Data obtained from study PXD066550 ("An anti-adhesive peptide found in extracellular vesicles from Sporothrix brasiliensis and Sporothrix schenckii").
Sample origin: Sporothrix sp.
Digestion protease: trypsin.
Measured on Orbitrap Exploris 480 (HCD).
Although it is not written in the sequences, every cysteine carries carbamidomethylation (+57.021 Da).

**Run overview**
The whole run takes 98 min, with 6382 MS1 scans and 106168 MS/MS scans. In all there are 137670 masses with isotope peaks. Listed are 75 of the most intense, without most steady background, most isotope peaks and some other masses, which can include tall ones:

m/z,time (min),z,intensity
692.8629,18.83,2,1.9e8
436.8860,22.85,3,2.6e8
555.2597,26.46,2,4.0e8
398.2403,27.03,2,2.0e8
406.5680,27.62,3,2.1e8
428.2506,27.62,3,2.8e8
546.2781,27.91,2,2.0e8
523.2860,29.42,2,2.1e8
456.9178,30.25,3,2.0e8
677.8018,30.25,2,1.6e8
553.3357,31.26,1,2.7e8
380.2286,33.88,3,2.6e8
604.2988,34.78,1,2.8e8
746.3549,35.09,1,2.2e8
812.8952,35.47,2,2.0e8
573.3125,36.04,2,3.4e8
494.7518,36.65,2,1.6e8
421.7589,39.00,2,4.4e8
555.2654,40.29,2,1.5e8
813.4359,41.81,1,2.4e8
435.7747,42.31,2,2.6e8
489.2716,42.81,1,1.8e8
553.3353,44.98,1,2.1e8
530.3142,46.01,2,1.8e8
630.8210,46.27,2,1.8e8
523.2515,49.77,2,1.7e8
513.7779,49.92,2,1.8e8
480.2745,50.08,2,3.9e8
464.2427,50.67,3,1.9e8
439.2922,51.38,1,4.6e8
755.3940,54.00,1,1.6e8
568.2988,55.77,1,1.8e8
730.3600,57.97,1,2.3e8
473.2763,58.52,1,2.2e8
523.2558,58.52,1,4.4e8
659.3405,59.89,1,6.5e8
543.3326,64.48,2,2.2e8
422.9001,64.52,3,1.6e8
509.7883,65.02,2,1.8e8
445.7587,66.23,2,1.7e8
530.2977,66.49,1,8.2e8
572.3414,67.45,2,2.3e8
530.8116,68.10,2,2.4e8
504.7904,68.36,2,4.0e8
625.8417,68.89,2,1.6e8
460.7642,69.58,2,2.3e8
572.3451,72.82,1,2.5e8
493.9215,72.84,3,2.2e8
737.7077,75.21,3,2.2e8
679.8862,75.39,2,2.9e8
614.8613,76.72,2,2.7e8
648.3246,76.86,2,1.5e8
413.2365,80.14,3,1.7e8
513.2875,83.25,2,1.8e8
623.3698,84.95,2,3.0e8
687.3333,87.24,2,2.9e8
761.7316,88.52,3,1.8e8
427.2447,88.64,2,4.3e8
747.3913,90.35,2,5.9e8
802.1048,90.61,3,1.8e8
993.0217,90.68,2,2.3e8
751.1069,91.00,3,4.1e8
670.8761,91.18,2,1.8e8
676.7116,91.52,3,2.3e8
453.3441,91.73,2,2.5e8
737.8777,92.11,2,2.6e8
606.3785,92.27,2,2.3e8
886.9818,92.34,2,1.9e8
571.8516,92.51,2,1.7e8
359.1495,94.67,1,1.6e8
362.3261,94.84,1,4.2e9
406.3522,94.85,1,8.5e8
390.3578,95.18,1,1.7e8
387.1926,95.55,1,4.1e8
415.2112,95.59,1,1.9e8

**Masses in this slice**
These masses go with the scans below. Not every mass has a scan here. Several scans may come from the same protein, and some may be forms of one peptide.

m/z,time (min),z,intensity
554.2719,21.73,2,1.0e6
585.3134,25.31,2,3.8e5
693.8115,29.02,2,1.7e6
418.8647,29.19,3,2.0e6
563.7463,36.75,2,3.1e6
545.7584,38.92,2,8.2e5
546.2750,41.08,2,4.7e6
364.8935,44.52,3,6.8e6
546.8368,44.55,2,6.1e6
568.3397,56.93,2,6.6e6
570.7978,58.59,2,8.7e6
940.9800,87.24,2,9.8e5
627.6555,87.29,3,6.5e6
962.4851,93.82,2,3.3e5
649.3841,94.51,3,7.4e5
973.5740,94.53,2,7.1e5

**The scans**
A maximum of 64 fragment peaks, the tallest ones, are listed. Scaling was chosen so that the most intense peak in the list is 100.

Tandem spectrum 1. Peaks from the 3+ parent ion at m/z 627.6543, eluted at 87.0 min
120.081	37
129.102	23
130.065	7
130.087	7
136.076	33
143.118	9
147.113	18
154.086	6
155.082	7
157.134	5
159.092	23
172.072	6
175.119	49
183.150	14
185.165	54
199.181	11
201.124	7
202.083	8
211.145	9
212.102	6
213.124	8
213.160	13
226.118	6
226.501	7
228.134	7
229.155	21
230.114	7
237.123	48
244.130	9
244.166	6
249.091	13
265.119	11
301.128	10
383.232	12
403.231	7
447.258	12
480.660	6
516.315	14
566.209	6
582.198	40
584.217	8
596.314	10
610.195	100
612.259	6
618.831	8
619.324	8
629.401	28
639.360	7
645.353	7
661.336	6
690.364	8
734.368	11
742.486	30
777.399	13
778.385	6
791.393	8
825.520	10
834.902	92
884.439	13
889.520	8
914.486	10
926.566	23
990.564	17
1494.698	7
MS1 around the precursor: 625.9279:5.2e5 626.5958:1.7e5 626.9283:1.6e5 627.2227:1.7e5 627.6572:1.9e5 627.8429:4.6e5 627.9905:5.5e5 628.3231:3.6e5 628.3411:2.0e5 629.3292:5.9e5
Sequence: LVSNFEQFRDEIIDR
Assignment confidence: 0.99
From: Eukaryotic translation initiation factor 3 subunit A (TIF32, A0ABP0BNK2, Sporothrix eucalyptigena)
Fragment annotation:
* 834.90 = y13^2+
* 185.17 = a2
* 175.12 = y1
* 120.08 = immonium F
* 516.32 = y4
* 884.44 = y14^2+
* 213.16 = b2
* 734.37 = y11^2+
* 596.31 = y9^2+
* 791.39 = y12^2+
* 403.23 = y3
* 645.35 = y5

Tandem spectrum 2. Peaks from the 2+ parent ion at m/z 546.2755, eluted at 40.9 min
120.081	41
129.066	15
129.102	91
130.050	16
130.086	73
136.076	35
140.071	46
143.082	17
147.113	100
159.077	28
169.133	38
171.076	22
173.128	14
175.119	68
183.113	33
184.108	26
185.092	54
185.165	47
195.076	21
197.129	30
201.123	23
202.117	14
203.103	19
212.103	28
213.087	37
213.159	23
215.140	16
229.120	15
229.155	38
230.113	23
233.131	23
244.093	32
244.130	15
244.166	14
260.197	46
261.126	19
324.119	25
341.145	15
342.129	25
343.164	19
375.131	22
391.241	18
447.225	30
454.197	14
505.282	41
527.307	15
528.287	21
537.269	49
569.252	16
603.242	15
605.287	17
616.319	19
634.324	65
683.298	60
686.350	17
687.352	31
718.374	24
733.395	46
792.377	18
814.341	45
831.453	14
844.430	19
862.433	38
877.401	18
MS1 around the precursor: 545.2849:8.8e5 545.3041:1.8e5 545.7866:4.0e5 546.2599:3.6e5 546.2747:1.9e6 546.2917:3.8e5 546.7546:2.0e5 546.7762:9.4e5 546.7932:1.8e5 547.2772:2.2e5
Sequence: QTEVENMIK
Assignment confidence: 0.99
From: Eukaryotic translation initiation factor 3 subunit A (TIF32, A0ABP0BNK2, Sporothrix eucalyptigena)
Fragment annotation:
* 147.11 = y1
* 129.10 = y1-H2O
* 130.09 = y1-NH3
* 634.32 = y5
* 683.30 = b6-H2O
* 537.27 = prec-H2O^2+
* 260.20 = y2
* 733.40 = y6
* 814.34 = b7-H2O
* 505.28 = y4
* 862.43 = y7
* 213.09 = b2-NH3
* 212.10 = b2-H2O
* 342.13 = b3-NH3
* 230.11 = b2
* 375.13 = int(ENM)
* 616.32 = y5-H2O
* 343.16 = int(VEN)
* 844.43 = y7-H2O
* 391.24 = y3
* 569.25 = b5-H2O
* 341.15 = b3-H2O
* 202.12 = a2

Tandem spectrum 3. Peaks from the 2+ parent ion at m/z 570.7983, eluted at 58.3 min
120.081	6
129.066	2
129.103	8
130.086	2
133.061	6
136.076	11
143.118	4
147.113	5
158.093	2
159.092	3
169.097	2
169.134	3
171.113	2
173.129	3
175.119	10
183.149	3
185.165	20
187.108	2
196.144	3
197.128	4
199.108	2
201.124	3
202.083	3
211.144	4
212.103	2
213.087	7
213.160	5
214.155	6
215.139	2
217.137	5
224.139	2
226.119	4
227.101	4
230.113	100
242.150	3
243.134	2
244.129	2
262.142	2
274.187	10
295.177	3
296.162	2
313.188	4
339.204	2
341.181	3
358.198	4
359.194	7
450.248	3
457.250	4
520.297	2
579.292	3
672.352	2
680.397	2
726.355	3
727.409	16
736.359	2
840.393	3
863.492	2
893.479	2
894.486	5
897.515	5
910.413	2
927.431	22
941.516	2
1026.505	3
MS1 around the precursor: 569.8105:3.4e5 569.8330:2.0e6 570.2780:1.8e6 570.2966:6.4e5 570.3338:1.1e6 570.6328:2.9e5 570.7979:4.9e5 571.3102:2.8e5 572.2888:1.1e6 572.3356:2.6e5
Sequence: LVSNFEQFR with an M+1 precursor
Assignment confidence: 0.99
From: Eukaryotic translation initiation factor 3 subunit A (TIF32, A0ABP0BNK2, Sporothrix eucalyptigena)
Fragment annotation:
* 927.43 = y7
* 185.17 = a2
* 175.12 = y1
* 120.08 = immonium F
* 213.16 = b2
* 840.39 = y6
* 726.36 = y5
* 450.25 = y3
* 1026.51 = y8
* 579.29 = y4
* 158.09 = y1-NH3
* 910.41 = y7-NH3

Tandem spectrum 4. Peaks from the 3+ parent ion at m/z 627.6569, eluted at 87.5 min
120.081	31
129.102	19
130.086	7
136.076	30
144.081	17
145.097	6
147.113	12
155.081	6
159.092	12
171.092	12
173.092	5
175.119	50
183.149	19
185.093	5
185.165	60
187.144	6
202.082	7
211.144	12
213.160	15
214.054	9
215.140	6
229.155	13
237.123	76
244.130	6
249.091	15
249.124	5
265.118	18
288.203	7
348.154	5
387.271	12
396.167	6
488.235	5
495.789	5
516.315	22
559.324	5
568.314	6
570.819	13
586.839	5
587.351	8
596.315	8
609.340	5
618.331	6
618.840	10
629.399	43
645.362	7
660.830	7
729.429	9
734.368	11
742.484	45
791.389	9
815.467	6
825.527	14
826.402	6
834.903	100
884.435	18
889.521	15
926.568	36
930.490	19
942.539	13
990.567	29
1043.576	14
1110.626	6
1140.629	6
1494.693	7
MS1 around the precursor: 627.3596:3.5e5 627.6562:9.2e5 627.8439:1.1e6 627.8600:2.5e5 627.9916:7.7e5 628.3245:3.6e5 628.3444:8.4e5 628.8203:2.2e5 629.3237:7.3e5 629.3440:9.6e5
Same precursor as scan 1. Shared peaks include that scan's y1, y4, y5, y9^2+, y11^2+, y12^2+, y13^2+ and y14^2+.
Sequence: LVSNFEQFRDEIIDR
Assignment confidence: 0.99
From: Eukaryotic translation initiation factor 3 subunit A (TIF32, A0ABP0BNK2, Sporothrix eucalyptigena)
Fragment annotation:
* 834.90 = y13^2+
* 185.17 = a2
* 175.12 = y1
* 120.08 = immonium F
* 516.32 = y4
* 884.44 = y14^2+
* 213.16 = b2
* 734.37 = y11^2+
* 791.39 = y12^2+
* 596.32 = y9^2+
* 660.83 = y10^2+
* 645.36 = y5

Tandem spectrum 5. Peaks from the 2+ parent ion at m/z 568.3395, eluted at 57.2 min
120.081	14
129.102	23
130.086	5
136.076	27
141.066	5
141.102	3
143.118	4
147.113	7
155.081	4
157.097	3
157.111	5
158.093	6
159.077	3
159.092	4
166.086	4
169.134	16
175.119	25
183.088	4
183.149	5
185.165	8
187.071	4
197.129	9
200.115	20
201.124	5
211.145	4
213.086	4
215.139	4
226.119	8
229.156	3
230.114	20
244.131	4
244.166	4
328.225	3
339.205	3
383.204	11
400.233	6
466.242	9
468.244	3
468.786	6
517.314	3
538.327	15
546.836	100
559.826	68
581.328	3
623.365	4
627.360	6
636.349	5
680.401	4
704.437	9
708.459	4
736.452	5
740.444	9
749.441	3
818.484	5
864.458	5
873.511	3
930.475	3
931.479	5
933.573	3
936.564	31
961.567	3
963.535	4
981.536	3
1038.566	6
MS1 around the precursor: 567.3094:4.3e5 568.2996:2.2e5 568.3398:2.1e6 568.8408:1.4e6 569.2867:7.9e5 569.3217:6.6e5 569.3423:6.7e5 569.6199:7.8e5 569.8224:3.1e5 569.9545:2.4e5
Sequence: [Carbamyl]-RPVLNLPGAR
Assignment confidence: 0.85
From: Eukaryotic translation initiation factor 3 subunit A (TIF32, A0ABP0BNK2, Sporothrix eucalyptigena)
Fragment annotation:
* 559.83 = prec-NH3^2+
* 936.56 = y9
* 175.12 = y1
* 200.12 = b1
* 383.20 = y4-NH3
* 740.44 = y7
* 226.12 = int(PGA)
* 400.23 = y4
* 158.09 = y1-NH3
* 627.36 = y6
* 468.79 = y9^2+
* 736.45 = b6
* 708.46 = a6
* 623.37 = b5
* 339.21 = int(LPGA)
* 961.57 = b9
* 933.57 = a9

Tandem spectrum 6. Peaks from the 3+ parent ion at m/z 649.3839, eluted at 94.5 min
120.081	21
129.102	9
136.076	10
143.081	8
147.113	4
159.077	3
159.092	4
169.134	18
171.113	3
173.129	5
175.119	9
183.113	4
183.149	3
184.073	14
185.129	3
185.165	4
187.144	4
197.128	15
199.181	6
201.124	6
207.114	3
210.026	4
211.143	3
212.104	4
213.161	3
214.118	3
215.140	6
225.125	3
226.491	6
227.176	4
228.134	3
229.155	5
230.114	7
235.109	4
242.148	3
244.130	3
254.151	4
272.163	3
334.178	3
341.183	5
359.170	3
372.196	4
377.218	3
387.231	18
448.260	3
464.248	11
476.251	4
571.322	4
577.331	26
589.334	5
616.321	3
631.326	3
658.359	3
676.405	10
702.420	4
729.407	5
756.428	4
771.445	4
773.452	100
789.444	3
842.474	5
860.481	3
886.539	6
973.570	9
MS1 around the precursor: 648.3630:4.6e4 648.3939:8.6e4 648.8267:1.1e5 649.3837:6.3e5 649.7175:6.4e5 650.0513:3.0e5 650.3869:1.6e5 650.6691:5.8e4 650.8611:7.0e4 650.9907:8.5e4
Sequence: AASFVLLSALSIPVISTTR
Assignment confidence: 0.99
From: Eukaryotic translation initiation factor 3 subunit A (TIF32, A0ABP0BNK2, Sporothrix eucalyptigena)
Fragment annotation:
* 773.45 = y7
* 577.33 = y5
* 120.08 = immonium F
* 169.13 = int(PV-CO)
* 387.23 = y7^2+
* 197.13 = int(PV)
* 464.25 = y4
* 676.41 = y6
* 973.57 = b10
* 175.12 = y1
* 143.08 = b2
* 230.11 = b3
* 886.54 = y8
* 199.18 = int(LL-CO)
* 201.12 = int(LS)
* 842.47 = b9-H2O
* 173.13 = int(LS-CO)
* 589.33 = b6
* 185.17 = int(VL-CO)
* 235.11 = int(SF)
* 212.10 = b3-H2O
* 254.15 = int(LSA-H2O)
* 476.25 = b5
* 227.18 = int(LL)
* 183.11 = int(LS-H2O)
* 756.43 = y7-NH3
* 702.42 = b7
* 571.32 = b6-H2O
* 771.45 = b8-H2O
* 789.44 = b8
* 207.11 = int(SF-CO)
* 213.16 = int(VL)
* 159.08 = int(AS)
* 185.13 = int(AL)
* 183.15 = int(IP-CO)
* 272.16 = int(LSA)
* 359.17 = b4-H2O
* 211.14 = int(IP)
* 377.22 = y3
* 860.48 = b9
* 334.18 = int(SFV)

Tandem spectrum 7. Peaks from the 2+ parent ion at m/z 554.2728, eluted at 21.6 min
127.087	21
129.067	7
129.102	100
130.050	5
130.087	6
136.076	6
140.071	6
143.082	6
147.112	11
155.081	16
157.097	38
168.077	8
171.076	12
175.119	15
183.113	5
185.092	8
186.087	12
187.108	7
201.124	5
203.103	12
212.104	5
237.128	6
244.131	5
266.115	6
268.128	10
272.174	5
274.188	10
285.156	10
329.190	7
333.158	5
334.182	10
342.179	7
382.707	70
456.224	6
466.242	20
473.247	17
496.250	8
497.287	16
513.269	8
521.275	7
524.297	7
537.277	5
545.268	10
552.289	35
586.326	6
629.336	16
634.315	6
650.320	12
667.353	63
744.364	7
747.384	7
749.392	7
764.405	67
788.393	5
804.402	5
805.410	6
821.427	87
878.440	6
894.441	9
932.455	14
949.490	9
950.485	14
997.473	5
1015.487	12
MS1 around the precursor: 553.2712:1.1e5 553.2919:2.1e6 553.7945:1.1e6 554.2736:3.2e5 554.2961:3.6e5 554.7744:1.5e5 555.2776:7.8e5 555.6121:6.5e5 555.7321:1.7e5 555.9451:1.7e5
Against scan 2, this peptide measures about 15.99 Da heavier. The peaks in common include scan 2's y1. Moved by the same mass: that scan's y4 to 521.28, y5 to 650.32, y6 to 749.39, y7 to 878.44.
Sequence: QTEVENM[Oxidation]IK
Assignment confidence: 0.90
From: Eukaryotic translation initiation factor 3 subunit A (TIF32, A0ABP0BNK2, Sporothrix eucalyptigena)
Fragment annotation:
* 129.10 = y1-H2O
* 650.32 = y5
* 147.11 = y1
* 545.27 = prec-H2O^2+
* 749.39 = y6
* 521.28 = y4
* 586.33 = y5-CH4SO
* 130.09 = y1-NH3
* 878.44 = y7
* 212.10 = b2-H2O

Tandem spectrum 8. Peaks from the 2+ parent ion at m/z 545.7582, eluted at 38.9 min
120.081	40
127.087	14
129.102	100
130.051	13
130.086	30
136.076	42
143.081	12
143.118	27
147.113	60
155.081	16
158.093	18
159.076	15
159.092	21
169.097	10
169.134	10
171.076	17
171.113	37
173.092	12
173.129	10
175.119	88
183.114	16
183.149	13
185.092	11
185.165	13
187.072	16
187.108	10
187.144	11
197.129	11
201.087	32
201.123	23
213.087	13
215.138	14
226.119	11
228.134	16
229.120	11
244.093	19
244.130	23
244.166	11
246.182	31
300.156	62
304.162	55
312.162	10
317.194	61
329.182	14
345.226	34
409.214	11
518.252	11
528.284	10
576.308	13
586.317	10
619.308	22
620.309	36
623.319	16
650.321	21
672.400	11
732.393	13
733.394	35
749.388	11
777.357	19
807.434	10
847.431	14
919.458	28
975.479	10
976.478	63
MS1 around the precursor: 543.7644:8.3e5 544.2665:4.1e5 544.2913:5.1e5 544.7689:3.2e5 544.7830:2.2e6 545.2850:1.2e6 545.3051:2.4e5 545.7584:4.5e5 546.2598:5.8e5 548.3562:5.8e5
Compared with scan 7, the neutral mass is about 17.03 Da lighter. Recurring here: scan 7's y1, y5 and y6.
Sequence: [Gln->pyro-Glu]-QTEVENM[Oxidation]IK
Assignment confidence: 0.90
From: Eukaryotic translation initiation factor 3 subunit A (TIF32, A0ABP0BNK2, Sporothrix eucalyptigena)
Fragment annotation:
* 129.10 = y1-H2O
* 147.11 = y1
* 130.09 = y1-NH3
* 650.32 = y5
* 213.09 = b2
* 749.39 = y6
* 185.09 = a2
* 586.32 = y5-CH4SO
Apparently also in the isolation window: LGGELTVDER (2+), giving b2 171.11, y1 175.12, b3 228.13, y2 304.16, y5 619.31, y6 732.39, y9 975.48

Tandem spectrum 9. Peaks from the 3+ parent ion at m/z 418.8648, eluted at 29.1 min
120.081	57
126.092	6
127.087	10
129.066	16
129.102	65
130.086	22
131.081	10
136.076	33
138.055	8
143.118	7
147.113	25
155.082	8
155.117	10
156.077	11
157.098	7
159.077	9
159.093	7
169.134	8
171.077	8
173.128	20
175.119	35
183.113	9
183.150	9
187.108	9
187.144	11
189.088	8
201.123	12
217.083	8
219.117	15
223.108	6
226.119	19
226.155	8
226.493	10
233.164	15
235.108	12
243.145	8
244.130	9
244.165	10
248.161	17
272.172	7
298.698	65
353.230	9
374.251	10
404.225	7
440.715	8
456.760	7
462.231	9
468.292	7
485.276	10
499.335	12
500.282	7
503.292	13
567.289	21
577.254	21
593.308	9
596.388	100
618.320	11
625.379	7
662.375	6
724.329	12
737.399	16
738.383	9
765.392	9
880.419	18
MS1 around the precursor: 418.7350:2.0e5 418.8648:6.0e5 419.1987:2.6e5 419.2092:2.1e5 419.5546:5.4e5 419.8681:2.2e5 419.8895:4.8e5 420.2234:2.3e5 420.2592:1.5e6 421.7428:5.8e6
Sequence: GAM[Oxidation]VDFDEARK
Assignment confidence: 0.99
From: Eukaryotic translation initiation factor 3 subunit A (TIF32, A0ABP0BNK2, Sporothrix eucalyptigena)
Fragment annotation:
* 129.10 = y1-H2O
* 120.08 = immonium F
* 147.11 = y1
* 130.09 = y1-NH3
* 880.42 = y7
* 129.07 = b2
* 503.29 = y4
* 618.32 = y5
* 374.25 = y3
* 765.39 = y6
* 440.72 = y7^2+
* 243.15 = y4-H2O^2+

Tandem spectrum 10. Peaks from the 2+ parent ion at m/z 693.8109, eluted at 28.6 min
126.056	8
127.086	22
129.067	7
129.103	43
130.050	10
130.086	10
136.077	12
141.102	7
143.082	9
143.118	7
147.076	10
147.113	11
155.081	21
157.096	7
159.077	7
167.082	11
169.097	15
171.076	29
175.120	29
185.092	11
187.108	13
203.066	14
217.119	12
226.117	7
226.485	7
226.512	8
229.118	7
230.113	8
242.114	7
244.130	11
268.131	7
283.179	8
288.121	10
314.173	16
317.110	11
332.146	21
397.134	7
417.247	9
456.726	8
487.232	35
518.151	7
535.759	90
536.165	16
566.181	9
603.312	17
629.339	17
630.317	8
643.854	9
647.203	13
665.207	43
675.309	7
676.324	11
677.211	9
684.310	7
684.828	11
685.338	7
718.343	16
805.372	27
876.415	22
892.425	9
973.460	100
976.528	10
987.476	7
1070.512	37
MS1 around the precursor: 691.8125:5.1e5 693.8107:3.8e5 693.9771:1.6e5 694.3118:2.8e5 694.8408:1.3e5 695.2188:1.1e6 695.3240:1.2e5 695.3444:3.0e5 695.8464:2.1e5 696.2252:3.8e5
Sequence: SDNPPASDADLER
Assignment confidence: 0.99
From: Eukaryotic translation initiation factor 3 subunit A (TIF32, A0ABP0BNK2, Sporothrix eucalyptigena)
Fragment annotation:
* 973.46 = y9
* 535.76 = y10^2+
* 1070.51 = y10
* 487.23 = y9^2+
* 175.12 = y1
* 805.37 = y7
* 876.42 = y8
* 603.31 = y5
* 718.34 = y6
* 169.10 = int(PA)
* 203.07 = b2
* 317.11 = b3
* 417.25 = y3
* 159.08 = int(AS)
* 141.10 = int(PA-CO)
* 229.12 = int(DL)
* 397.13 = b4-NH3

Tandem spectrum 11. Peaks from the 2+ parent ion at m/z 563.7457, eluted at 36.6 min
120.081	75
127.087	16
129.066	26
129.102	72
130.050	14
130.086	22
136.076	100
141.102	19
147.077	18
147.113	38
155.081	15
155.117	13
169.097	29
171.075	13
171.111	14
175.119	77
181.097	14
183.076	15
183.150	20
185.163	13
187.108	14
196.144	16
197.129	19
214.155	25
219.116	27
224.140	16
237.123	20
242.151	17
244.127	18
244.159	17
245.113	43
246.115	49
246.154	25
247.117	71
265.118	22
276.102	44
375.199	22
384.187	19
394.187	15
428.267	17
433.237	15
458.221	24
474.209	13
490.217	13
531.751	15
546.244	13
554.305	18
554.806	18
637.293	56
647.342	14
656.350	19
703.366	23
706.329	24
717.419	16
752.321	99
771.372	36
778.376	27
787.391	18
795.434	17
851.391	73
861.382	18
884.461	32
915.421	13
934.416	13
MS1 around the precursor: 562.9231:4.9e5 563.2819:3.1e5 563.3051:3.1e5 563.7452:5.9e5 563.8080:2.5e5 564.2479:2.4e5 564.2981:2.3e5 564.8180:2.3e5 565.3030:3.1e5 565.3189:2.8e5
Relative to scan 9, this peptide measures about 128.10 Da lighter. Shared peaks include that scan's b2. Shifted by that mass: scan 9's y3 to 246.15 (y2 here), y4 to 375.20 (y3 here), y6 to 637.29 (y5 here), y7 to 752.32 (y6 here).
Sequence: GAM[Oxidation]VDFDEAR
Assignment confidence: 0.99
From: Eukaryotic translation initiation factor 3 subunit A (TIF32, A0ABP0BNK2, Sporothrix eucalyptigena)
Fragment annotation:
* 752.32 = y6
* 175.12 = y1
* 120.08 = immonium F
* 851.39 = y7
* 637.29 = y5
* 276.10 = b3
* 129.07 = b2
* 246.15 = y2
* 375.20 = y3
* 531.75 = prec-CH4SO^2+

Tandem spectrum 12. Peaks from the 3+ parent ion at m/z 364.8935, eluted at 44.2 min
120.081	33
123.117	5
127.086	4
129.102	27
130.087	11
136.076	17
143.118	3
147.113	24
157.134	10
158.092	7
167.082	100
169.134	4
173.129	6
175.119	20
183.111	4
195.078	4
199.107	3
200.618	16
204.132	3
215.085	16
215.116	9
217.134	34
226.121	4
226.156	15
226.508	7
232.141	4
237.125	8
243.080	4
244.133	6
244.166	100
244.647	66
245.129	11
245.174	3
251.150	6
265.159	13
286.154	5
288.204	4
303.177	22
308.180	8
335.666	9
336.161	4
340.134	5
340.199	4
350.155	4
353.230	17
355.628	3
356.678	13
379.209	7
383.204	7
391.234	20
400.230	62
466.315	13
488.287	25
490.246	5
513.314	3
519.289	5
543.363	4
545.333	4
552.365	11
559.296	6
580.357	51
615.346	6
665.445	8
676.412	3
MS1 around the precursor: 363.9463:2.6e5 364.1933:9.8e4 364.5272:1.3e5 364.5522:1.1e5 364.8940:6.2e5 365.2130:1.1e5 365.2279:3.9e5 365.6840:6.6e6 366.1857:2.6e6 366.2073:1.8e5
Compared with scan 5, this peptide measures about 43.01 Da lighter. Recurring here: that scan's y1 and y4. Moved by the same mass: scan 5's b5 to 580.36.
Sequence: RPVLNLPGAR
Assignment confidence: 0.99
From: Eukaryotic translation initiation factor 3 subunit A (TIF32, A0ABP0BNK2, Sporothrix eucalyptigena)
Fragment annotation:
* 400.23 = y4
* 580.36 = b5
* 303.18 = y3
* 175.12 = y1
* 353.23 = b3
* 200.62 = y4^2+
* 466.32 = b4
* 552.37 = a5
* 383.20 = y4-NH3
* 158.09 = y1-NH3
* 286.15 = y3-NH3
* 513.31 = y5
* 676.41 = b6-NH3

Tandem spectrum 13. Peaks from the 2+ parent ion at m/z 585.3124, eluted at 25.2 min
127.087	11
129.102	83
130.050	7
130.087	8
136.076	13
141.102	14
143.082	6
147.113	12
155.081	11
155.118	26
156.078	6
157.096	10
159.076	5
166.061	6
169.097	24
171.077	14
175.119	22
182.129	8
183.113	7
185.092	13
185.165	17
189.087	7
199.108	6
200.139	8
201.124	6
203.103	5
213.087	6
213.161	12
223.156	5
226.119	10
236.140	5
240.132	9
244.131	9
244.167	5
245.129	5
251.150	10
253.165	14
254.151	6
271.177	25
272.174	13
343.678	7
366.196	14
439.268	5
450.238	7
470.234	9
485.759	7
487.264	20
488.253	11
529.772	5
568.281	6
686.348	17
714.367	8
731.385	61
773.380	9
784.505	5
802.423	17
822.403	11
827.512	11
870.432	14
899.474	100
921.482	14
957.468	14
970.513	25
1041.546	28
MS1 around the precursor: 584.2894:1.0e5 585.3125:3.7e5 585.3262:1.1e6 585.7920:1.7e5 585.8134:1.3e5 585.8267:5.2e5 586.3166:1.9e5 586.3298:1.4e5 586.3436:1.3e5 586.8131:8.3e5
Sequence: VISPSPTPSER
Assignment confidence: 0.90
From: Diacylglycerol kinase (DGK1, A0ABP0BMG1, Sporothrix eucalyptigena)
Fragment annotation:
* 175.12 = y1
* 686.35 = y6
* 185.17 = a2
* 957.47 = y9
* 870.43 = y8
* 213.16 = b2
* 488.25 = y4
* 470.23 = y4-H2O
* 773.38 = y7
* 343.68 = y6^2+

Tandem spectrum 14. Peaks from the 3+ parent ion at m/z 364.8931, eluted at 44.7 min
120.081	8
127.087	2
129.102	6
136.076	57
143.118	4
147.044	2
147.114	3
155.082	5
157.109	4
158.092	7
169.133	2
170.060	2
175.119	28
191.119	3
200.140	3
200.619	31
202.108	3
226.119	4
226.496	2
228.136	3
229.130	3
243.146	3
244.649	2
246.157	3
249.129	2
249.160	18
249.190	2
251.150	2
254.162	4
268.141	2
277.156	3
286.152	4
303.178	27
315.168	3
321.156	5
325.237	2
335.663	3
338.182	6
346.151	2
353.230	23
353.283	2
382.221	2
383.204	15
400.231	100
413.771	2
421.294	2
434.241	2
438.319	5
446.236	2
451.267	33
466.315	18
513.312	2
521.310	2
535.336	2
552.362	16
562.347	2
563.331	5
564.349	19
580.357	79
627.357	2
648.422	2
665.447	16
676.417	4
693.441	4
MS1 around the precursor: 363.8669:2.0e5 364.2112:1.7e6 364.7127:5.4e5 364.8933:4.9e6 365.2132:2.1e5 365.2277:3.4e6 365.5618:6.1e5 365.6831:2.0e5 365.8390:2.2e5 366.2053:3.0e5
The same precursor as scan 12. Shared peaks include scan 12's b3, b4, b5, y1, y3, y4, y4^2+ and y5.
Sequence: RPVLNLPGAR
Assignment confidence: 0.99
From: Eukaryotic translation initiation factor 3 subunit A (TIF32, A0ABP0BNK2, Sporothrix eucalyptigena)
Fragment annotation:
* 400.23 = y4
* 580.36 = b5
* 451.27 = b9-NH3^2+
* 200.62 = y4^2+
* 175.12 = y1
* 303.18 = y3
* 353.23 = b3
* 466.32 = b4
* 552.36 = a5
* 665.45 = a6
* 383.20 = y4-NH3
* 158.09 = y1-NH3
* 438.32 = a4
* 563.33 = b5-NH3
* 155.08 = int(PG)
* 226.12 = int(PGA)
* 676.42 = b6-NH3
* 157.11 = y1-H2O
* 286.15 = y3-NH3
* 254.16 = b2
* 693.44 = b6
* 228.14 = int(LN)
* 229.13 = y2-NH3
* 200.14 = int(LN-CO)
* 246.16 = y2
* 513.31 = y5
* 627.36 = y6
* 325.24 = a3
* 382.22 = y4-H2O
* 127.09 = int(PG-CO)
* 562.35 = b5-H2O

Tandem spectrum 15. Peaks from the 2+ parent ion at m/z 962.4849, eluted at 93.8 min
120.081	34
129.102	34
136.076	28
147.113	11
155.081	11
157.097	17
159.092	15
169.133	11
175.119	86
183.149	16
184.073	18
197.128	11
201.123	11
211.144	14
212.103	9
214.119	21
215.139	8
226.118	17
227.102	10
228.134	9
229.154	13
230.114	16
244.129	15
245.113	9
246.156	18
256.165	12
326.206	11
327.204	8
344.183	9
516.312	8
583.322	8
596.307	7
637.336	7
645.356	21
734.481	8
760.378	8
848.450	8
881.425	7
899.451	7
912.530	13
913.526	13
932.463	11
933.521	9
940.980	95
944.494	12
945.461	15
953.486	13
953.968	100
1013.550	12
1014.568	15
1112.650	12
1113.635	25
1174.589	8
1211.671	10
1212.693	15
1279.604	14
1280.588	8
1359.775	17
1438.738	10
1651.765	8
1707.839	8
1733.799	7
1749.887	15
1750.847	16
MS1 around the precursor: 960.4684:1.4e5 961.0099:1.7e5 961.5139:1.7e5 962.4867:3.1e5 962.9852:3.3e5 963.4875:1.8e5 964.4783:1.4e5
Compared with scan 4, the neutral mass is about 43.01 Da heavier. Recurring here: scan 4's y1, y4, y5 and y9^2+. Moved by the same mass: scan 4's b2 to 256.17.
Sequence: [Carbamyl]-LVSNFEQFRDEIIDR
Assignment confidence: 0.90
From: Eukaryotic translation initiation factor 3 subunit A (TIF32, A0ABP0BNK2, Sporothrix eucalyptigena)
Fragment annotation:
* 953.97 = prec-NH3^2+
* 175.12 = y1
* 129.10 = a1
* 120.08 = immonium F
* 645.36 = y5
* 157.10 = b1
* 1750.85 = y14-NH3
* 1279.60 = b10
* 953.49 = prec-H2O^2+
* 256.17 = b2
* 516.31 = y4
* 1174.59 = y9-NH3
* 760.38 = y6
* 1651.77 = y13-NH3
* 899.45 = y7-NH3
* 596.31 = y9^2+

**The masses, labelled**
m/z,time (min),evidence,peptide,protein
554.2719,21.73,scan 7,QTEVENM[Oxidation]IK,TIF32
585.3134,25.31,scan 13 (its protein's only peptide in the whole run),VISPSPTPSER,DGK1 (rests on one peptide)
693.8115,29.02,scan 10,SDNPPASDADLER,TIF32
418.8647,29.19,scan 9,GAM[Oxidation]VDFDEARK,TIF32
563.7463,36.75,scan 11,GAM[Oxidation]VDFDEAR,TIF32
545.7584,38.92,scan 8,[Gln->pyro-Glu]-QTEVENM[Oxidation]IK,TIF32
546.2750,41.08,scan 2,QTEVENMIK,TIF32
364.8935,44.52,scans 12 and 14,RPVLNLPGAR,TIF32
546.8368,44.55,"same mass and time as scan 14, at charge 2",RPVLNLPGAR,TIF32
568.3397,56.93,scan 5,[Carbamyl]-RPVLNLPGAR,TIF32
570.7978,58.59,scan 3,LVSNFEQFR with an M+1 precursor,TIF32
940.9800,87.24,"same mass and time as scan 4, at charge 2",LVSNFEQFRDEIIDR,TIF32
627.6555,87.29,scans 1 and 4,LVSNFEQFRDEIIDR,TIF32
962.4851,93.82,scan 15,[Carbamyl]-LVSNFEQFRDEIIDR,TIF32
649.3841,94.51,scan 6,AASFVLLSALSIPVISTTR,TIF32
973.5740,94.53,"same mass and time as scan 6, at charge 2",AASFVLLSALSIPVISTTR,TIF32

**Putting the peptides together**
- Scans 1, 2, 3, 4, 5, 6, 7, 8, 9, 10, 11, 12, 14 and 15: 8 peptides of Eukaryotic translation initiation factor 3 subunit A (TIF32, A0ABP0BNK2, Sporothrix eucalyptigena). These scans cover residues 331-362, 365-375, 671-679, 787-801 and 927-936 of its 1085 residues.